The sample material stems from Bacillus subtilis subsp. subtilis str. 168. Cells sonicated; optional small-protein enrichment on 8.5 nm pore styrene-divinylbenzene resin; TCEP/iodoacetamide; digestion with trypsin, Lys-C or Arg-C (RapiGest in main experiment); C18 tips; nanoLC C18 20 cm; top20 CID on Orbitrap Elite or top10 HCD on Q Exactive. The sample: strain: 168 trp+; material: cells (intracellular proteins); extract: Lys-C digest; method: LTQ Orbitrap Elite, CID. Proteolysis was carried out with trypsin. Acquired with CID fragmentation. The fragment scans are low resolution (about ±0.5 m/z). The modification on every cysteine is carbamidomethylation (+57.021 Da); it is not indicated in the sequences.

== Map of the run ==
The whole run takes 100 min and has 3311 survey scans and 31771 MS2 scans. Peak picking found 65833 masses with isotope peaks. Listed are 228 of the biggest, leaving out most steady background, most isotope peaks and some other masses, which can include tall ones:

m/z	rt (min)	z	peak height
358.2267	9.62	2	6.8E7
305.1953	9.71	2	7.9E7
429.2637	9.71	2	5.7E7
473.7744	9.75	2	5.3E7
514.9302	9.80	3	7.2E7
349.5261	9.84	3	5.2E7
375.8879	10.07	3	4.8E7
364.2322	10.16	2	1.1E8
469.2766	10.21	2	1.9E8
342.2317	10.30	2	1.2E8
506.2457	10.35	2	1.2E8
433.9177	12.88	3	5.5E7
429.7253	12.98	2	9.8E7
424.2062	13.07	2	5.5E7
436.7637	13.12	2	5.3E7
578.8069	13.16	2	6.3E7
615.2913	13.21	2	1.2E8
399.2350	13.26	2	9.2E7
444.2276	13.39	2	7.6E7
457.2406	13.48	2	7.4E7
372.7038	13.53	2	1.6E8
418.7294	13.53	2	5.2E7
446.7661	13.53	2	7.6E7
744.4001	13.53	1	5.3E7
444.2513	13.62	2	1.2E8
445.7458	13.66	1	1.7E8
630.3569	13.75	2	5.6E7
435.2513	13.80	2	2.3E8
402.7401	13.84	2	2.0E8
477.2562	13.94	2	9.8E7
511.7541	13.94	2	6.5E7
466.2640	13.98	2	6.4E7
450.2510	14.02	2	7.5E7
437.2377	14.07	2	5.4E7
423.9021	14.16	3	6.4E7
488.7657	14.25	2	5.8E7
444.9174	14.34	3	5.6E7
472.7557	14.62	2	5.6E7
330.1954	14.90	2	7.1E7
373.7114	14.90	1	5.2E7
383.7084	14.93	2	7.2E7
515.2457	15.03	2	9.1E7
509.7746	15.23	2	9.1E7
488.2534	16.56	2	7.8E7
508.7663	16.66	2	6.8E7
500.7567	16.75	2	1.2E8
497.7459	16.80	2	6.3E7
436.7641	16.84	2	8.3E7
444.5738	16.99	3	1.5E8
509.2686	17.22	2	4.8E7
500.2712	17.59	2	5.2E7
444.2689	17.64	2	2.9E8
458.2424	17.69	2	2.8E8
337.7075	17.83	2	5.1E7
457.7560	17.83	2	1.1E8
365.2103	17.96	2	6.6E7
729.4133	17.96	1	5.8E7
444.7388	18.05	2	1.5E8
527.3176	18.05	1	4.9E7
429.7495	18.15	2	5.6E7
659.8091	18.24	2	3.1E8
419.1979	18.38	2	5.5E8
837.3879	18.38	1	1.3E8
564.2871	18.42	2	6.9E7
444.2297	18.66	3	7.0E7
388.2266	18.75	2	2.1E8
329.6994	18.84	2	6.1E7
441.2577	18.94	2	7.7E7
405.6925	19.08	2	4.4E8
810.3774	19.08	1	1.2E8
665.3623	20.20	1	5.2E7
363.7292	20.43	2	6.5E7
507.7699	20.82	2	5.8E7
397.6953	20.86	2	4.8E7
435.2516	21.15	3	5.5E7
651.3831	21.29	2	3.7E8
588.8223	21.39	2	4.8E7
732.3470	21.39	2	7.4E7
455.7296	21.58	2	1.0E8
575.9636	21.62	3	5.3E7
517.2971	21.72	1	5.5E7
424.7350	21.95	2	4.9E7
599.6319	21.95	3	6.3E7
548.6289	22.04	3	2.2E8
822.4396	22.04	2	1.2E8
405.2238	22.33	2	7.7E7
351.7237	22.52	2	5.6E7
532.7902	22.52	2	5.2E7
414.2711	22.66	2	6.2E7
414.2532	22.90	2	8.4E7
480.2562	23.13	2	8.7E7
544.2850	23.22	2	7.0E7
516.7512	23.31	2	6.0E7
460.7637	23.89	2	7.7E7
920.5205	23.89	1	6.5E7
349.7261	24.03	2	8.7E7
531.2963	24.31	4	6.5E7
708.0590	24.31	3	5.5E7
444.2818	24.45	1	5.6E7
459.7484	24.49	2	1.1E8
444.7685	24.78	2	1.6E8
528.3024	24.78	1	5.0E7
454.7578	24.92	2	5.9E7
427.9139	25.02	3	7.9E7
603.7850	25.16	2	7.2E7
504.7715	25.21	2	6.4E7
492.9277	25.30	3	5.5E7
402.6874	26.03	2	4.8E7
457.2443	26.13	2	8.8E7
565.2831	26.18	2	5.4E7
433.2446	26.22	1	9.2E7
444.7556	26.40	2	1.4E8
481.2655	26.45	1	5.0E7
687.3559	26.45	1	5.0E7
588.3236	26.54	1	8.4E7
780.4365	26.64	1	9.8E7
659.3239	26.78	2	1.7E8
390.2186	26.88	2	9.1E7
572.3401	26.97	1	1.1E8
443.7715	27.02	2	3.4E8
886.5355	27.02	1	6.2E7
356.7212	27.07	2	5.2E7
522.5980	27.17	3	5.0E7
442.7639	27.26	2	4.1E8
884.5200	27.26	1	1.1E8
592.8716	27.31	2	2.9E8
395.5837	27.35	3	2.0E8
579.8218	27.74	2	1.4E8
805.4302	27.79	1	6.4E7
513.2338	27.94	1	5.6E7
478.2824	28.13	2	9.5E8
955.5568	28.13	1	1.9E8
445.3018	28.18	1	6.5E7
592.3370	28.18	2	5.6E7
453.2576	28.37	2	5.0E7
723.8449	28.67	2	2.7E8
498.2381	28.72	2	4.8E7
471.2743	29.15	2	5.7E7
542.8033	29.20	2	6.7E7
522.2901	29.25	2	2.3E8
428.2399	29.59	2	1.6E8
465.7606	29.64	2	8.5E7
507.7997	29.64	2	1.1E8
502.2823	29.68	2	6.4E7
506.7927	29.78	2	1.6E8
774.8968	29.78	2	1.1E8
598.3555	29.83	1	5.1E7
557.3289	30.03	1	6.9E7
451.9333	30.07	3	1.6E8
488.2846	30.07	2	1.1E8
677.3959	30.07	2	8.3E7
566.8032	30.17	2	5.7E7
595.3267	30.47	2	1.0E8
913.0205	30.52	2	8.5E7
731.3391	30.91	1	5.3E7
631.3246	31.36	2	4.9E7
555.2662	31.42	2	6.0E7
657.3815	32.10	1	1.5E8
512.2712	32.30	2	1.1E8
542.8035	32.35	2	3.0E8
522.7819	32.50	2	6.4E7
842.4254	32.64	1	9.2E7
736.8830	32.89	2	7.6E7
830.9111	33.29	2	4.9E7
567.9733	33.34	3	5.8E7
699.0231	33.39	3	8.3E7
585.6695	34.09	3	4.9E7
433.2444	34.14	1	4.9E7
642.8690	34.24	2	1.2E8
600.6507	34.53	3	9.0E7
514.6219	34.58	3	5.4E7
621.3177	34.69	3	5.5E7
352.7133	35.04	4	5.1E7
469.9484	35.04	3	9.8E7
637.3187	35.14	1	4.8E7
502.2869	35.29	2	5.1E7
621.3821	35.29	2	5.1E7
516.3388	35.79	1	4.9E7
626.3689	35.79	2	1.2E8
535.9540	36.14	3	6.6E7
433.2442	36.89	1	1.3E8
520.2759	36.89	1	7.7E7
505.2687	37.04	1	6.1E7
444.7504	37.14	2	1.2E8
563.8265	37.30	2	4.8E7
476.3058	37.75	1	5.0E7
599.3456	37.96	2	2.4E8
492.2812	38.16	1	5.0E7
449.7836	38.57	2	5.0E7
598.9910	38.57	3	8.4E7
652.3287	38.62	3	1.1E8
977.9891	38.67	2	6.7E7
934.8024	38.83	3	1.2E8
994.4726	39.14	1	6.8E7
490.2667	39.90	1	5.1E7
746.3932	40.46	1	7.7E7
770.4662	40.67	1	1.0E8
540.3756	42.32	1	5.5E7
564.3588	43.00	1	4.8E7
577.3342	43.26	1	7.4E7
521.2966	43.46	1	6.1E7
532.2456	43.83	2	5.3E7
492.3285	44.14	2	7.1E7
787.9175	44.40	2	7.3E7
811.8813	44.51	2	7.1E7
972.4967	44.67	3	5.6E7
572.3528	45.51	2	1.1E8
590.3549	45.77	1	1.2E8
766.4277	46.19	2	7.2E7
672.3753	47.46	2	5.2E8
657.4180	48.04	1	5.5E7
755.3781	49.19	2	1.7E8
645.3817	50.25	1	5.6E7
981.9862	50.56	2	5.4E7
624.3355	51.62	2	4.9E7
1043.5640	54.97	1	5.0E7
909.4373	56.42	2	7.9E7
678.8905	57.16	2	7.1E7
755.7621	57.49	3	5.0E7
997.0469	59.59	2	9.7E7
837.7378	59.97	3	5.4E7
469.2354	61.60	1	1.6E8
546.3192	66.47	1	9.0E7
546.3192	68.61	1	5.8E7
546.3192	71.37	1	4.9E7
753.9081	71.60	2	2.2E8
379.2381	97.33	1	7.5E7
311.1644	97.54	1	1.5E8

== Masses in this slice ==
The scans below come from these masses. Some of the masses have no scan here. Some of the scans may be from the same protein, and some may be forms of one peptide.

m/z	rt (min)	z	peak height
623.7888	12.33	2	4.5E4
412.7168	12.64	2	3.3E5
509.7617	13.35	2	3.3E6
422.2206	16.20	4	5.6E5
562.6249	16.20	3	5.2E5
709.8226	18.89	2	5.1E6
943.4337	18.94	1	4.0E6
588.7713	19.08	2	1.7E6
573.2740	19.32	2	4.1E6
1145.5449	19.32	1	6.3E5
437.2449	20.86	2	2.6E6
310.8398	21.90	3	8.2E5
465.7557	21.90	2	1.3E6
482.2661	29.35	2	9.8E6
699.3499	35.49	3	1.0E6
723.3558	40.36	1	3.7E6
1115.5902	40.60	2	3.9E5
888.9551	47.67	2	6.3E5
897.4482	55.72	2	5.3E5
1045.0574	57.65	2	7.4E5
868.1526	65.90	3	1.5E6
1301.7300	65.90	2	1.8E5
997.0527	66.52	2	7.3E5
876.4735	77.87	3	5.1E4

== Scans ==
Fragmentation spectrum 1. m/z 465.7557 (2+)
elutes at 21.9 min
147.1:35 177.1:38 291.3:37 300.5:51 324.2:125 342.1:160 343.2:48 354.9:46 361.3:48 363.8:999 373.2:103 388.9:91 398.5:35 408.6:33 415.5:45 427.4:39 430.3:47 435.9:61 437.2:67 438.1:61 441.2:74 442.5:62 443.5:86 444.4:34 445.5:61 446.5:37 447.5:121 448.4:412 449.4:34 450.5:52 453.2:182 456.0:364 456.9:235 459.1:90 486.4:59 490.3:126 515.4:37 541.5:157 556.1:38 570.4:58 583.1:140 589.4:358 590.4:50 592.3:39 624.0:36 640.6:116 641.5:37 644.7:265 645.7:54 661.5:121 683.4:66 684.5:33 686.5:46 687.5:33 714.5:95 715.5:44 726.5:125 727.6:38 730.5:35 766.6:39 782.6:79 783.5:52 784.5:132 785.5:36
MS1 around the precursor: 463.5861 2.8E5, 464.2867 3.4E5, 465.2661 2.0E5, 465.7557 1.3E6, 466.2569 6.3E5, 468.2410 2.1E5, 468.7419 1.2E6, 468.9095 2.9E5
Peak annotations: y1 +K at 147.1 | y3 +LT at 361.3 | y4 +E at 490.3 | y5 +V at 589.4 | y6 +H at 726.5 | y6^2 at 363.8 | b3 +GFH at 342.1 | b4 +V at 441.2 | b5 +E at 570.4 | b6 +L at 683.4 | b7 +T at 784.5 | b3-H2O at 324.2 | a2 at 177.1 | y5 13C at 590.4 | b6 13C at 684.5 | y6 13C at 727.6 | b7 13C at 785.5
Peptide candidates:
* GFHVELTK (high, 99%)

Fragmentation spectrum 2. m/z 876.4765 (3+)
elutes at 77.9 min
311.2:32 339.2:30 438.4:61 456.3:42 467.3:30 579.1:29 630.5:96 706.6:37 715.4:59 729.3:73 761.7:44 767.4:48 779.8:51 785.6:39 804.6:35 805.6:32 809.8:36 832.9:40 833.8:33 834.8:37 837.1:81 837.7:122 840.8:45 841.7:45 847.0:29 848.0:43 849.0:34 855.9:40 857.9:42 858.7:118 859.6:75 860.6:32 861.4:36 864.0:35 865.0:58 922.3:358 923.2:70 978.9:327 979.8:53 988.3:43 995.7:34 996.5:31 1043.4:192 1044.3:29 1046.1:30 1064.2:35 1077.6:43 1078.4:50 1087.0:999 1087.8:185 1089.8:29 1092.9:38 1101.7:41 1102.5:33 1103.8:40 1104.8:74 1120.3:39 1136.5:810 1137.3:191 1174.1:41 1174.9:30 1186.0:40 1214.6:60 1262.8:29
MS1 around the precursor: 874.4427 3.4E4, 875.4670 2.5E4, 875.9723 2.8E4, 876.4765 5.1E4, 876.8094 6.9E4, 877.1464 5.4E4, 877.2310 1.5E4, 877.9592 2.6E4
Peak annotations: y17^2 at 837.1 | y19^2 +VA at 922.3 | y20^2 +I at 978.9 | y21^2 +E at 1043.4 | y22^2 +S at 1087.0 | y23^2 +V at 1136.5 | b5 at 456.3 | b4-H2O at 339.2 | b8-H2O at 767.4
Peptide candidates:
* EAGVVSEIVADEIGVAAMLLGAGRATK (fairly high, 90%)

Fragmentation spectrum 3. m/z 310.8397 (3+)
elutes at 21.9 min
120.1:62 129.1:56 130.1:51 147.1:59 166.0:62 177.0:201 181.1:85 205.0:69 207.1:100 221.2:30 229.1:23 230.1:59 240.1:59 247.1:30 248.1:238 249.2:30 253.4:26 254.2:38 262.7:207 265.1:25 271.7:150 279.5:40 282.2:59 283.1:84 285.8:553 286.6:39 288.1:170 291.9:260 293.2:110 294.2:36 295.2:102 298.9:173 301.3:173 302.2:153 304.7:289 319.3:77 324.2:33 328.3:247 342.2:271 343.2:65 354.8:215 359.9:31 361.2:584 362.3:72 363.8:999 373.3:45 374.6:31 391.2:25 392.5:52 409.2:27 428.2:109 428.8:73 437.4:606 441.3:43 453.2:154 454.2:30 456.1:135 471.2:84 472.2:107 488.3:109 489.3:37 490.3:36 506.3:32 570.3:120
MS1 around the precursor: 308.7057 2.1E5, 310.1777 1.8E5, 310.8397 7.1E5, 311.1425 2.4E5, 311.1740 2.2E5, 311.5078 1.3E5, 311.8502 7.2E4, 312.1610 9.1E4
The same neutral mass as scan 1, in a different charge state and at about the same time. Recurring here: scan 1's b4, b5, y1, y3 and y6^2.
Peak annotations: y1 +K at 147.1 | y2 +T at 248.1 | y3 +L at 361.2 | y3^2 at 181.1 | y5^2 +VE at 295.2 | y6^2 +H at 363.8 | y7^2 +F at 437.4 | b2 +GF at 205.0 | b4 +HV at 441.3 | b5 +E at 570.3 | b5^2 at 285.8 | a2 at 177.0 | b3 or b6^2 at 342.2 | imm F at 120.1 | y3 13C at 362.3
Peptide candidates:
* GFHVELTK (high, 99%)

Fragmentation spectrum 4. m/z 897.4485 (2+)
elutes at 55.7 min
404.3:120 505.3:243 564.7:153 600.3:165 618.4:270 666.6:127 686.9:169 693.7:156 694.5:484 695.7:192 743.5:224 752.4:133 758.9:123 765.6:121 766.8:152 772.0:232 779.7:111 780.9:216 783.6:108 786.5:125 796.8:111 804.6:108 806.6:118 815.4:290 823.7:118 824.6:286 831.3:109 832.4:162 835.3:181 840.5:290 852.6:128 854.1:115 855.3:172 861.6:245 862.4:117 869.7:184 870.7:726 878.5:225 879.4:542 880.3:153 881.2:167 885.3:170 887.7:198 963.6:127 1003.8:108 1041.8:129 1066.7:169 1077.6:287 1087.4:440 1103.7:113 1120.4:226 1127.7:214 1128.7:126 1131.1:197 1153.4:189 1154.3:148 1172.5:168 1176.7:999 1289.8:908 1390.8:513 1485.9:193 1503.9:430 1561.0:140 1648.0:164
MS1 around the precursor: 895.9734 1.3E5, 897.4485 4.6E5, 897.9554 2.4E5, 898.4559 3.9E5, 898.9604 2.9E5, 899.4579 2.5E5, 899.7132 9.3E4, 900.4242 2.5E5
Peak annotations: y4 at 404.3 | y5 +T at 505.3 | y6 +L at 618.4 | y15^2 at 804.6 | b10 at 1077.6 | b11 +V at 1176.7 | b12 +L at 1289.8 | b13 +T at 1390.8 | b14 +L at 1503.9 | b15 +G at 1561.0 | b16 +S at 1648.0 | b16^2 at 824.6 | b14-H2O at 1485.9
Peptide candidates:
* GEGPEDLHELVLTLGSQ (high, 99%)

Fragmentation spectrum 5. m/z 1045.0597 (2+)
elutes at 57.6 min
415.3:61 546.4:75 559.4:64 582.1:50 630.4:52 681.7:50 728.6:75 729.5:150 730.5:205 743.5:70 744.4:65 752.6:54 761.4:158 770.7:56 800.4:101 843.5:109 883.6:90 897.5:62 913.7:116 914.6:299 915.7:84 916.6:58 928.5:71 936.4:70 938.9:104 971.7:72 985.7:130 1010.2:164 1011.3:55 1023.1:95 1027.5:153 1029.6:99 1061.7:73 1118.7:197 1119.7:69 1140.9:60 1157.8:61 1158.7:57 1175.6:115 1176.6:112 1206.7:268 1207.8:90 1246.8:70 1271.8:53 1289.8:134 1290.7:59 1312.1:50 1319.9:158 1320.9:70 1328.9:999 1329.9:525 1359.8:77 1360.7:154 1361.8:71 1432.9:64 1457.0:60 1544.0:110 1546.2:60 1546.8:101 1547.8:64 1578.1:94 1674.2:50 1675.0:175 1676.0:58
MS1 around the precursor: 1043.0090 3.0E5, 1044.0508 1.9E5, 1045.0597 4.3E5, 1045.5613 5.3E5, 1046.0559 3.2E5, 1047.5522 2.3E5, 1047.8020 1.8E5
Peak annotations: y5 at 559.4 | y7 +GN at 730.5 | y8 +I at 843.5 | y9 +A at 914.6 | y10 +F at 1061.7 | y11 +G at 1118.7 | y13 +PL at 1328.9 | y14 +Q at 1457.0 | y15 +S at 1544.0 | y16 +M at 1675.0 | y18^2 +SD at 938.9 | b4 at 415.3 | b5 +M at 546.4 | b7 +SQ at 761.4 | b11 at 1175.6 | b12 +A at 1246.8 | b13 +I at 1359.8 | y9-NH3 at 897.5 | b7-H2O at 743.5 | y9 13C at 915.7 | y11 13C at 1119.7 | y13 13C at 1329.9 | y16 13C at 1676.0
Peptide candidates:
* VISDMSQPLGFAIGNALEVK (fairly high, 90%)

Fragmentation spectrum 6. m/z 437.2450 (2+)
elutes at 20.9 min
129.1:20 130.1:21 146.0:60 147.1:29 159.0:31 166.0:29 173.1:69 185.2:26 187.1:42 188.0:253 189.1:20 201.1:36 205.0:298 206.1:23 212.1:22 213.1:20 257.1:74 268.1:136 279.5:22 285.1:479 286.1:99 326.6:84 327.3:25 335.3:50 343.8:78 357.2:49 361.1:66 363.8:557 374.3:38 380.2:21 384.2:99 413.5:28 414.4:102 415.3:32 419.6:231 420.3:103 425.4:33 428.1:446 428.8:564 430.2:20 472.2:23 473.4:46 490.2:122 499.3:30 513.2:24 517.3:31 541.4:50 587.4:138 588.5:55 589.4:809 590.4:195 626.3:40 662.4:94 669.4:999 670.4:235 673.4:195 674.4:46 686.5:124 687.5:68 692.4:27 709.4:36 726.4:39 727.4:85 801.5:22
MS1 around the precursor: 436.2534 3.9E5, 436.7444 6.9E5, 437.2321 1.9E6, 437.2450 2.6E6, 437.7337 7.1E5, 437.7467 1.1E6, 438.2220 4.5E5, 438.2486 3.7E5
Against scan 1, the neutral mass is about 57.02 Da lighter. Recurring here: that scan's y1, y4, y5, y6 and y6^2. Moved by the same mass: scan 1's b3 to 285.1 (b2 here), b4 to 384.2 (b3 here), b5 to 513.2 (b4 here), b6 to 626.3 (b5 here), b7 to 727.4 (b6 here).
Peak annotations: y1 +K at 147.1 | y4 +ELT at 490.2 | y5 +V at 589.4 | y6 +H at 726.4 | y6^2 at 363.8 | b2 +FH at 285.1 | b3 +V at 384.2 | b4 +E at 513.2 | b5 +L at 626.3 | b6 +T at 727.4 | y1-H2O at 129.1 | y1-NH3 at 130.1 | y4-H2O at 472.2 | b2-NH3 at 268.1 | prec-H2O^2 at 428.1 | y5 13C at 590.4
Peptide candidates:
* FHVELTK (high, 99%)

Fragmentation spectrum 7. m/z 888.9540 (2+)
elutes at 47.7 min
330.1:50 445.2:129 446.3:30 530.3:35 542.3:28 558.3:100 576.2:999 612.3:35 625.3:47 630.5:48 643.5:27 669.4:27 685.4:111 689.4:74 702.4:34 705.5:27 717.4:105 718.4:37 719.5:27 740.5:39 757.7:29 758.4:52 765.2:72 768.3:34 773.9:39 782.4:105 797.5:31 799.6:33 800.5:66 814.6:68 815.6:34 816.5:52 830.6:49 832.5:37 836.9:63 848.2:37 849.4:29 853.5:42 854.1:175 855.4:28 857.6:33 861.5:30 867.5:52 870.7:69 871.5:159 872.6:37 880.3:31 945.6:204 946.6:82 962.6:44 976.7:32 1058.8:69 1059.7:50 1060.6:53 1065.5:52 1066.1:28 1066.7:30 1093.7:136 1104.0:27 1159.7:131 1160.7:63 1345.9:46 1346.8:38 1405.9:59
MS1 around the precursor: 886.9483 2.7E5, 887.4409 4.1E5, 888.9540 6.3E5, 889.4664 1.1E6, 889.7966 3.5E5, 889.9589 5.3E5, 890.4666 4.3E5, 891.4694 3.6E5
Peak annotations: y4 at 446.3 | y6 +AI at 630.5 | y7 +S at 717.4 | y8 +L at 830.6 | y9 +D at 945.6 | y10 +I at 1058.8 | y11 +T at 1159.7 | y13 +GE at 1345.9 | y15^2 +NS at 773.9 | b8 at 832.5 | b10 +DL at 1060.6 | y5-NH3 at 542.3 | b7-NH3 at 702.4 | y7 13C at 718.4 | y9 13C at 946.6 | y10 13C at 1059.7 | y11 13C at 1160.7 | y13 13C at 1346.8
Peptide candidates:
* MVNSGETIDLSAIEGIK (high, 99%)

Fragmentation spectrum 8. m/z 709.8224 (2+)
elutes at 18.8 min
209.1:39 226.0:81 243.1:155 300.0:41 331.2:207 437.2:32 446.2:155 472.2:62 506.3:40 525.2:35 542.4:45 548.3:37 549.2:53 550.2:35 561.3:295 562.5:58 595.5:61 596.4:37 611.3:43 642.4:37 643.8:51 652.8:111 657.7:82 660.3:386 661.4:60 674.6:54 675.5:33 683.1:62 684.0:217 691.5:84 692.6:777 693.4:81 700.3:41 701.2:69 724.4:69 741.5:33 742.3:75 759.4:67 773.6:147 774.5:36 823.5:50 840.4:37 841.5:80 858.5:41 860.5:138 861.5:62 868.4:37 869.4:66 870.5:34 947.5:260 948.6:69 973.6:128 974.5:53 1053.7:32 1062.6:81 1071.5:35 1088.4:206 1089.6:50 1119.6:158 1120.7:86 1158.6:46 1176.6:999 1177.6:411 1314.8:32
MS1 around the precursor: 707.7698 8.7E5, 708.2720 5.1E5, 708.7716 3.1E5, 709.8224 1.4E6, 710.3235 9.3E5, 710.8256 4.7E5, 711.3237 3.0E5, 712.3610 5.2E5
Peak annotations: y3 +PSK at 331.2 | y4 +D at 446.2 | y5 +D at 561.3 | y6 +V at 660.3 | y7 +I at 773.6 | y8 +S at 860.5 | y9 +S at 947.5 | y10 +D at 1062.6 | y11 +G at 1119.6 | y12 +G at 1176.6 | y13^2 +Q at 652.8 | b2 +NQ at 243.1 | b3 +G at 300.0 | b5 +GD at 472.2 | b8 +SSI at 759.4 | b9 +V at 858.5 | b10 +D at 973.6 | b11 +D at 1088.4 | y6-H2O at 642.4 | y12-H2O at 1158.6 | b2-NH3 at 226.0 | b6-NH3 at 542.4 | b8-H2O at 741.5 | b8-NH3 at 742.3 | b9-H2O at 840.4 | b9-NH3 at 841.5 | b11-NH3 at 1071.5 | y5 13C at 562.5 | y6 13C at 661.4 | y7 13C at 774.5 | y8 13C at 861.5 | y9 13C at 948.6 | b10 13C at 974.5 | b11 13C at 1089.6 | y11 13C at 1120.7 | y12 13C at 1177.6
Peptide candidates:
* NQGGDSSIVDDPSK (high, 99%)

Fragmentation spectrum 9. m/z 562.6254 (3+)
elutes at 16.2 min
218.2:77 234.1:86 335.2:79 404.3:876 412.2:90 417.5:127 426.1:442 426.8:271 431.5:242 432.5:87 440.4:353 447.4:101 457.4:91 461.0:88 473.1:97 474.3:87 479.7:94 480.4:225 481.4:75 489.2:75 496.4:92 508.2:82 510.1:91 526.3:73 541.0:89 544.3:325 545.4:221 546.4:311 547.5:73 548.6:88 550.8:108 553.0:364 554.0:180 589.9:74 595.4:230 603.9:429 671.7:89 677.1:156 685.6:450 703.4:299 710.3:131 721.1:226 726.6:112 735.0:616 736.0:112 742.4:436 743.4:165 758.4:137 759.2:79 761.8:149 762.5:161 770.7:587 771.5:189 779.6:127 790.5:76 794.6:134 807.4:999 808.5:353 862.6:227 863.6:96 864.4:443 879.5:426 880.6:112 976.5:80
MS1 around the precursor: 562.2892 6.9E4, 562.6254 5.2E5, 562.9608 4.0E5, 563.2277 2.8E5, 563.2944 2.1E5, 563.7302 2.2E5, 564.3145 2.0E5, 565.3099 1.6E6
Peak annotations: y2 +AK at 218.2 | y4 +YV at 480.4 | y5 +D at 595.4 | y6 +D at 710.3 | y7 +P at 807.4 | y7^2 at 404.3 | y8^2 +H at 473.1 | y13^2 at 758.4 | b7 at 742.4 | b8 +H at 879.5 | b9 +P at 976.5 | b9^2 at 489.2 | b10^2 +D at 546.4 | b11^2 +D at 603.9 | b12^2 +Y at 685.6 | b13^2 +V at 735.0 | b14^2 +A at 770.7 | b8-H2O^2 at 431.5 | b4 or b8^2 at 440.4 | y4 13C at 481.4 | b7 13C at 743.4 | y7 13C at 808.5 | b8 13C at 880.6
Peptide candidates:
* VAIRSTNHPDDYVAK (high, 99%)

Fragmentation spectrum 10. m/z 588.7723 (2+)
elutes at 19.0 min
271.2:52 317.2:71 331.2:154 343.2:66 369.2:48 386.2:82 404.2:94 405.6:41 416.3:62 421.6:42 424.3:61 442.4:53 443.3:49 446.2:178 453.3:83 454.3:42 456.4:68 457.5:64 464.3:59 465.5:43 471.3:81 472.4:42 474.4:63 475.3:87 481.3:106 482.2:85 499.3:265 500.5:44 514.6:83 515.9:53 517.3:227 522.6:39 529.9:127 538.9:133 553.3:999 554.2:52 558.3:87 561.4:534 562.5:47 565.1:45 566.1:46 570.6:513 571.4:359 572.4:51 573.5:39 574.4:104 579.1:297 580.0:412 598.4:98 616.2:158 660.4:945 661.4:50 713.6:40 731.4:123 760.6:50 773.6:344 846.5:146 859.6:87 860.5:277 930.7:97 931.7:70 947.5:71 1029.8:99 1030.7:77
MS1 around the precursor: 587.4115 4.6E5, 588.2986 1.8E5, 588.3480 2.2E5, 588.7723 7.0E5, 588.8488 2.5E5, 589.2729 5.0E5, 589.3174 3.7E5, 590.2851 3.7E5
Compared with scan 8, this peptide measures about 242.10 Da lighter. The peaks in common include that scan's y3, y4, y5, y6, y7, y8 and y9. Moved by the same mass: that scan's b8 to 517.3 (b6 here), b9 to 616.2 (b7 here), b10 to 731.4 (b8 here), b11 to 846.5 (b9 here).
Peak annotations: y3 +PSK at 331.2 | y4 +D at 446.2 | y5 +D at 561.4 | y6 +V at 660.4 | y7 +I at 773.6 | y8 +S at 860.5 | y9 +S at 947.5 | y9^2 at 474.4 | b4 at 317.2 | b5 +S at 404.2 | b6 +I at 517.3 | b7 +V at 616.2 | b8 +D at 731.4 | b9 +D at 846.5 | b5-H2O at 386.2 | b6-H2O at 499.3 | b7-H2O at 598.4 | prec-H2O^2 at 580.0 | b6-H2O 13C at 500.5 | y5 13C at 562.5 | y6 13C at 661.4
Peptide candidates:
* GGDSSIVDDPSK (high, 99%)

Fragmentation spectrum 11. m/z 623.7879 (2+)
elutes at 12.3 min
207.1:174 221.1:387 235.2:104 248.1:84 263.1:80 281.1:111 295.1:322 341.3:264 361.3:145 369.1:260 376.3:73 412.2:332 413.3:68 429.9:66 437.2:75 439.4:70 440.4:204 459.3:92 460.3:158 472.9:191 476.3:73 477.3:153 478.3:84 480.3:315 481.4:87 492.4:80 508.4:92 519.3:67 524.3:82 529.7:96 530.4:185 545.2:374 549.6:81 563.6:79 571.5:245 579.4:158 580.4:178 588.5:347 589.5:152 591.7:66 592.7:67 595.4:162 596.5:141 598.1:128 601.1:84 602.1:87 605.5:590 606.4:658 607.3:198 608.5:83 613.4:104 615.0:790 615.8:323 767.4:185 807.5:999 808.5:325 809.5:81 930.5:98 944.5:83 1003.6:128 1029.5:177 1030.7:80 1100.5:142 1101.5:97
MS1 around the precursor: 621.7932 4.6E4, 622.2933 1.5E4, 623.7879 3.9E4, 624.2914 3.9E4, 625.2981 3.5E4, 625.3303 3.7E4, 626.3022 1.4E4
Against scan 9, this peptide measures about 439.29 Da lighter. Recurring here: that scan's y4, y5, y7 and y8^2. Moved by the same mass: scan 9's b8 to 440.4 (b4 here).
Peak annotations: y4 at 480.3 | y5 +D at 595.4 | y7 +PD at 807.5 | y8 +H at 944.5 | y8^2 at 472.9 | y10^2 +TN at 580.4 | b4 at 440.4 | b7 +PDD at 767.4 | b8 +Y at 930.5 | b9 +V at 1029.5 | b10 +A at 1100.5 | b5-H2O at 519.3 | a4 at 412.2 | prec-H2O^2 at 615.0 | y4 13C at 481.4 | y7 13C at 808.5 | b10 13C at 1101.5
Peptide candidates:
* STNHPDDYVAK (high, 99%)

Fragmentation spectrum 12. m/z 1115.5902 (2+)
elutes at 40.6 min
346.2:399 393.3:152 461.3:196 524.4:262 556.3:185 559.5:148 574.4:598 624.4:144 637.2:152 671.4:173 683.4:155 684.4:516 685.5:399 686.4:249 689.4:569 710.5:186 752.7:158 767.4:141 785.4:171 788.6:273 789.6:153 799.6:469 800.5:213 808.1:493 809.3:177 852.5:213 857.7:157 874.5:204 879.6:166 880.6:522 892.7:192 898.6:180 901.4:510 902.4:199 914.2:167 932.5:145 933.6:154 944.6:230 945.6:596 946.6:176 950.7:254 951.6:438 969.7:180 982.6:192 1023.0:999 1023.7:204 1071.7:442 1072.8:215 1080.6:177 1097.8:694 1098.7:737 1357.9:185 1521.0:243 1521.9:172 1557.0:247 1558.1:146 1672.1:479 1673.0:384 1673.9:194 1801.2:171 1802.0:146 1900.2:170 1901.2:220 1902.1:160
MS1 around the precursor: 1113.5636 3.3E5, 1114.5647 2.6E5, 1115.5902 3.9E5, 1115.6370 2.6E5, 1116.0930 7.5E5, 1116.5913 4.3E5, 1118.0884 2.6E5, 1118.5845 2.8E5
Peak annotations: y5 at 559.5 | y12 at 1357.9 | y13 +Y at 1521.0 | y18^2 at 1023.0 | b7 at 710.5 | b9 +YA at 944.6 | b14 at 1557.0 | b15 +D at 1672.1 | b16 +E at 1801.2 | b16^2 at 901.4 | b17 +V at 1900.2 | b17^2 at 950.7 | y13 13C at 1521.9 | b14 13C at 1558.1 | b15 13C at 1673.0 | b16 13C at 1802.0 | b17 13C at 1901.2
Peptide candidates:
* GEPLVTLYANRENVDEVIAK (fairly high, 90%)

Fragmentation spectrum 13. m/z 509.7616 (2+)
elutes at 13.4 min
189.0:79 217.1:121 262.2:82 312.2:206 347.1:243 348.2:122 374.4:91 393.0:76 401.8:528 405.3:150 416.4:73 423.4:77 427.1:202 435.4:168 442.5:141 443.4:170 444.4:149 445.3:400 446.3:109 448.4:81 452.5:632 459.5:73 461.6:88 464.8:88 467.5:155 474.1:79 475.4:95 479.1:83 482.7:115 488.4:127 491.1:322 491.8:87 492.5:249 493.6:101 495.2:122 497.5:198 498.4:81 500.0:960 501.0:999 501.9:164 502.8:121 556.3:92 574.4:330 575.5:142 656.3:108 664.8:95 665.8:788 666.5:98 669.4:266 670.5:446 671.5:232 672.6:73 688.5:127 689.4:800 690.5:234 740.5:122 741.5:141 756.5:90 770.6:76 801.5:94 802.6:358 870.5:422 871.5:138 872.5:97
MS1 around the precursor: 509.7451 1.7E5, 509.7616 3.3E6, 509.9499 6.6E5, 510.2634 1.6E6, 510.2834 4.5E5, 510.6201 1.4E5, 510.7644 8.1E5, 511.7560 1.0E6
Peak annotations: y3 +RAK at 374.4 | y5 +EA at 574.4 | y6 +D at 689.4 | y7 +L at 802.6 | y7^2 at 401.8 | y8^2 +T at 452.5 | b2 +DT at 217.1 | b7 at 801.5 | b3-H2O at 312.2 | b5-H2O at 556.3 | y4 or b4 at 445.3 | prec-H2O^2 at 501.0 | y5 13C at 575.5 | y6 13C at 690.5
Peptide candidates:
* DTLDEARAK (high, 99%)

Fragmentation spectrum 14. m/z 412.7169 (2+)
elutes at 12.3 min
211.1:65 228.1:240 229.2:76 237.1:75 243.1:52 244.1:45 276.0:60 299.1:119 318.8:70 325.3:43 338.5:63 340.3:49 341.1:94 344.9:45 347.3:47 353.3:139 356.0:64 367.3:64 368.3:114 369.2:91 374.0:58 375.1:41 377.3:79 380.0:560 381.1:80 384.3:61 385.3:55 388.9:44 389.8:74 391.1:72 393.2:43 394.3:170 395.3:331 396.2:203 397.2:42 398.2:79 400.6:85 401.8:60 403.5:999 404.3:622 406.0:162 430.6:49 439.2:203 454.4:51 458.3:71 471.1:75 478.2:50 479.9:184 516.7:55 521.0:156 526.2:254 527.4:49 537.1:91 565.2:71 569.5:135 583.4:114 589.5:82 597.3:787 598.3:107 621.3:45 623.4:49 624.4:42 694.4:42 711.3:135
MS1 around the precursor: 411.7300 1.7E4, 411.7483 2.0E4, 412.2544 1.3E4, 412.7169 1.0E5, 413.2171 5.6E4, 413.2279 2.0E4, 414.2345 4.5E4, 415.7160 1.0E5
Peak annotations: y3 +YRT at 439.2 | y4 +S at 526.2 | y5 +A at 597.3 | y6 +N at 711.3 | b2 +IN at 228.1 | b3 +A at 299.1 | b6^2 +SYR at 353.3 | b2-NH3 at 211.1 | prec-H2O^2 at 403.5 | y4 13C at 527.4 | y5 13C at 598.3
Peptide candidates:
* INASYRT (fairly high, 90%)

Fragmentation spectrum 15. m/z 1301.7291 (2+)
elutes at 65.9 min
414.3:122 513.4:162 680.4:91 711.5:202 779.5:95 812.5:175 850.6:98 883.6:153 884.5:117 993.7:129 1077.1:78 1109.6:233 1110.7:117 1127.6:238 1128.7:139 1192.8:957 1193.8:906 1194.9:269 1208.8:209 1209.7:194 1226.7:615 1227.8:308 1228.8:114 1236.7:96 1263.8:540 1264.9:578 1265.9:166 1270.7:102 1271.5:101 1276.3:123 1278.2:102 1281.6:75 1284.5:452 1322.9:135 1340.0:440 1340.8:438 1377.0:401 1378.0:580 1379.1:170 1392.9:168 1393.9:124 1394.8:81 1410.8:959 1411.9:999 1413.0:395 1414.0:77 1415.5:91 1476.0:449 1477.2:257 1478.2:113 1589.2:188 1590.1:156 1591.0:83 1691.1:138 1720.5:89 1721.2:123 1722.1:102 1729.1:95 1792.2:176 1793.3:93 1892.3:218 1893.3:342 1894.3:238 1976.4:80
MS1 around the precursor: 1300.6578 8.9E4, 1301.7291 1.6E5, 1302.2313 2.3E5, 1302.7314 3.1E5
Peak annotations: y4 at 414.3 | y5 +V at 513.4 | y9 at 883.6 | y12 +PLV at 1192.8 | y13 +A at 1263.8 | y14 +L at 1377.0 | y15 +V at 1476.0 | y16 +L at 1589.2 | y19 +TTT at 1892.3 | b8 at 711.5 | b12 at 1127.6 | b13 +V at 1226.7 | b14 +L at 1340.0 | b15 +A at 1410.8 | b12-H2O at 1109.6 | b13-H2O at 1208.8 | b15-H2O at 1392.9 | y8 or b9 at 812.5 | b12-H2O 13C at 1110.7 | b12 13C at 1128.7 | y12 13C at 1193.8 | b13-H2O 13C at 1209.7 | b13 13C at 1227.8 | b14 13C at 1340.8 | b15-H2O 13C at 1393.9 | b15 13C at 1411.9 | y15 13C at 1477.2 | y16 13C at 1590.1
Peptide candidates:
* HSTGGVGDTTTLVLAPLVAALDVPVAK (fairly high, 90%)

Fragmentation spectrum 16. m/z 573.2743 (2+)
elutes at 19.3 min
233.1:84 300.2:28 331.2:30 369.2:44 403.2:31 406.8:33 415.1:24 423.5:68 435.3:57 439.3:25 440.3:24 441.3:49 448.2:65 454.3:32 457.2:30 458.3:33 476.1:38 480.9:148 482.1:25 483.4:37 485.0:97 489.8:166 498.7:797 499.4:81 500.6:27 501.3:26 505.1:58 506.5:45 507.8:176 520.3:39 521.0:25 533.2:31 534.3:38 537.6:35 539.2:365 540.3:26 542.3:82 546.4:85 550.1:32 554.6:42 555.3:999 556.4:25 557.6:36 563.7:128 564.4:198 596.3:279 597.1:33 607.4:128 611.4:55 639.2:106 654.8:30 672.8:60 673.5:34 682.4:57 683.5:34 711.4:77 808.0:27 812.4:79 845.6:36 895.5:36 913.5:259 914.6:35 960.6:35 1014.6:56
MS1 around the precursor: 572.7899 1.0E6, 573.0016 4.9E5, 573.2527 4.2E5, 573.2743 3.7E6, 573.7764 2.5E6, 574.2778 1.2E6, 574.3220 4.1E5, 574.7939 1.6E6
Peak annotations: y2 +TL at 233.1 | y4 +TT at 435.3 | y6 +GD at 607.4 | b6 at 539.2 | b7 +G at 596.3 | b8 +D at 711.4 | b9 +T at 812.4 | b10 +T at 913.5 | b11 +T at 1014.6 | b11^2 at 507.8 | b10-H2O at 895.5 | prec-H2O^2 at 564.4 | b6 13C at 540.3 | b7 13C at 597.1 | b10 13C at 914.6
Peptide candidates:
* HSTGGVGDTTTL (high, 99%)

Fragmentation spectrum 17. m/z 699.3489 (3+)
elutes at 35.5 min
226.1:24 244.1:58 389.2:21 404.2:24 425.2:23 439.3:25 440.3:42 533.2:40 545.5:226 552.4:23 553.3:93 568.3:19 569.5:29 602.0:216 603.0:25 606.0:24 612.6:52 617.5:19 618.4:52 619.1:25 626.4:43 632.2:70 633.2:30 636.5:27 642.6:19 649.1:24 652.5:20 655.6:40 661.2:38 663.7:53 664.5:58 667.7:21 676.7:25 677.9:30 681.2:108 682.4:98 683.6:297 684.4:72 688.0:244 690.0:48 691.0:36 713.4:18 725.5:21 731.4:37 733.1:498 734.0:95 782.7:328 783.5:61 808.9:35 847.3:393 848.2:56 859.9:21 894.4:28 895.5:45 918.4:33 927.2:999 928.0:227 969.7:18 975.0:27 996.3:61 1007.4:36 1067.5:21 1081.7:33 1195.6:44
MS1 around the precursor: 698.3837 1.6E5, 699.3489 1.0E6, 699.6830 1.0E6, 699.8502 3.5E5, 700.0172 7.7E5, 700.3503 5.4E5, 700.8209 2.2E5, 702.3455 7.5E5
Peak annotations: y10^2 at 545.5 | y11^2 +L at 602.0 | y12^2 +Y at 683.6 | y13^2 +V at 733.1 | y14^2 +V at 782.7 | y15^2 +E at 847.3 | y16^2 +C at 927.2 | b2 +DQ at 244.1 | b3 +C at 404.2 | b4 +E at 533.2 | b5 +V at 632.2 | b6 +V at 731.4 | b7 +Y at 894.4 | b8 +L at 1007.4 | b11^2 +PRT at 681.2 | b2-H2O at 226.1 | b5 13C at 633.2
Peptide candidates:
* DQCEVVYLPRTEGISTTK (high, 99%)

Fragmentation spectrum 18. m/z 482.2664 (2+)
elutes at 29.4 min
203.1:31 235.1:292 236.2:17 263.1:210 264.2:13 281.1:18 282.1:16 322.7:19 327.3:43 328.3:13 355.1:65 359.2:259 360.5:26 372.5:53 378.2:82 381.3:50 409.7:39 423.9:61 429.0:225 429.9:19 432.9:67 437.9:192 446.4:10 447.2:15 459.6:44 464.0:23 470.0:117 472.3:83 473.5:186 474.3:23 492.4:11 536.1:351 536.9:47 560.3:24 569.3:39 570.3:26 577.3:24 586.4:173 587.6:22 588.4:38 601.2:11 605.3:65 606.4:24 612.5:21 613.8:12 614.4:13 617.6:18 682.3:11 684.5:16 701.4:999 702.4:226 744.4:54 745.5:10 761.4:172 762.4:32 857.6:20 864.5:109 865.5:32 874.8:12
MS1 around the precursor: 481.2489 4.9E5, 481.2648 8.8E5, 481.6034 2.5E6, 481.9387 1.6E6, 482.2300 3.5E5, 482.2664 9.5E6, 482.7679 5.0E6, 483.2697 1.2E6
Peak annotations: y2 +IA at 203.1 | y3 +R at 359.2 | y4 +I at 472.3 | y5 +N at 586.4 | y6 +D at 701.4 | y7 +Y at 864.5 | y7^2 at 432.9 | b2 +VY at 263.1 | b3 +D at 378.2 | b5 +NI at 605.3 | b6 +R at 761.4 | b7^2 +I at 437.9 | y5-NH3 at 569.3 | b4-H2O at 474.3 | b5-NH3 at 588.4 | b6-NH3 at 744.4 | a2 at 235.1 | a5 at 577.3 | prec-H2O^2 at 473.5 | y5 13C at 587.6 | b5 13C at 606.4 | y6 13C at 702.4 | b6-NH3 13C at 745.5 | b6 13C at 762.4 | y7 13C at 865.5
Peptide candidates:
* VYDNIRIA (high, 99%)

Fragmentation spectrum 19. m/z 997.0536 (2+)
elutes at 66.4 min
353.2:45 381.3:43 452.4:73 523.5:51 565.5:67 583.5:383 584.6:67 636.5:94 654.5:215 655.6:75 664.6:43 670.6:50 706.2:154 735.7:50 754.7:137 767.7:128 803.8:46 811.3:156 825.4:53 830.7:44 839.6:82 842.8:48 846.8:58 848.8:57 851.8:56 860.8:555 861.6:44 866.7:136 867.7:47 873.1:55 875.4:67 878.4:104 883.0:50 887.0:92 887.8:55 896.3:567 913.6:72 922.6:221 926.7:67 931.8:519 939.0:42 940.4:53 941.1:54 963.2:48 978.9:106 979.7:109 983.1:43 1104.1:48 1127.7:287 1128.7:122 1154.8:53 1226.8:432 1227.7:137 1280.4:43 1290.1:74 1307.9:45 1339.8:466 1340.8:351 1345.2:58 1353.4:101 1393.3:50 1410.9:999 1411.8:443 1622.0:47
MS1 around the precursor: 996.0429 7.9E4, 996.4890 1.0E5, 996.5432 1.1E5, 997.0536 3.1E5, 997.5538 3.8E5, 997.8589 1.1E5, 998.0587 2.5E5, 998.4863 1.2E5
Compared with scan 15, this peptide measures about 609.35 Da lighter. Recurring here: that scan's b12, b13, b14 and b15. Moved by the same mass: that scan's y12 to 583.5 (y6 here), y13 to 654.5 (y7 here), y14 to 767.7 (y8 here), y15 to 866.7 (y9 here), y16 to 979.7 (y10 here).
Peak annotations: y6 at 583.5 | y7 +A at 654.5 | y8 +L at 767.7 | y9 +V at 866.7 | y10 +L at 979.7 | b10 at 913.6 | b12 +TL at 1127.7 | b13 +V at 1226.8 | b14 +L at 1339.8 | b15 +A at 1410.9 | b15^2 at 706.2 | b16^2 +P at 754.7 | b17^2 +L at 811.3 | b18^2 +V at 860.8 | b19^2 +A at 896.3 | b20^2 +A at 931.8 | y6-H2O at 565.5 | y7-H2O at 636.5 | b20-H2O^2 at 922.6 | y6 13C at 584.6 | y7 13C at 655.6 | y9 13C at 867.7 | b12 13C at 1128.7 | b13 13C at 1227.7 | b14 13C at 1340.8 | b15 13C at 1411.8
Peptide candidates:
* HSTGGVGDTTTLVLAPLVAAL (high, 99%)

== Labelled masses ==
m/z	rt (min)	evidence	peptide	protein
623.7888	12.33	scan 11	STNHPDDYVAK	ymzB
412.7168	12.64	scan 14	INASYRT	argJ
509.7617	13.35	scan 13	DTLDEARAK	pdp
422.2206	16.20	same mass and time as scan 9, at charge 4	VAIRSTNHPDDYVAK	ymzB
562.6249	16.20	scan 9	VAIRSTNHPDDYVAK	ymzB
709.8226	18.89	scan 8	NQGGDSSIVDDPSK	pdp
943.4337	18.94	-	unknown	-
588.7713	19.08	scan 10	GGDSSIVDDPSK	pdp
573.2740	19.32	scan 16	HSTGGVGDTTTL	pdp
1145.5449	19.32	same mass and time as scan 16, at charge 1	HSTGGVGDTTTL	pdp
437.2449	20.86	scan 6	FHVELTK	pdp
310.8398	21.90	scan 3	GFHVELTK	pdp
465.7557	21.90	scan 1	GFHVELTK	pdp
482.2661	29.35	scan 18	VYDNIRIA	pdp
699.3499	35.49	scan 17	DQCEVVYLPRTEGISTTK	tagD
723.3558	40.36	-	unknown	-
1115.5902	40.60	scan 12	GEPLVTLYANRENVDEVIAK	pdp
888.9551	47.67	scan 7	MVNSGETIDLSAIEGIK	pdp
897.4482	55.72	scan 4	GEGPEDLHELVLTLGSQ	pdp
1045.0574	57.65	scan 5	VISDMSQPLGFAIGNALEVK	pdp
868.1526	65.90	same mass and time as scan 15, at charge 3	HSTGGVGDTTTLVLAPLVAALDVPVAK	pdp
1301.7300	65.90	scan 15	HSTGGVGDTTTLVLAPLVAALDVPVAK	pdp
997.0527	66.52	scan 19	HSTGGVGDTTTLVLAPLVAAL	pdp
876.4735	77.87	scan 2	EAGVVSEIVADEIGVAAMLLGAGRATK	pdp

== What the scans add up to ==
- Scans 1, 2, 3, 4, 5, 6, 7, 8, 10, 12, 13, 15, 16, 18 and 19: 14 peptides of Pyrimidine-nucleoside phosphorylase (pdp, P39142). These scans cover residues 62-78, 82-108, 129-136, 235-254, 262-278, 287-295, 315-328, 342-368 and 391-418 of its 433 residues.
- Scans 9 and 11: 2 peptides of Uncharacterized protein YmzB (ymzB, O31786). These scans cover residues 46-60 of its 118 residues.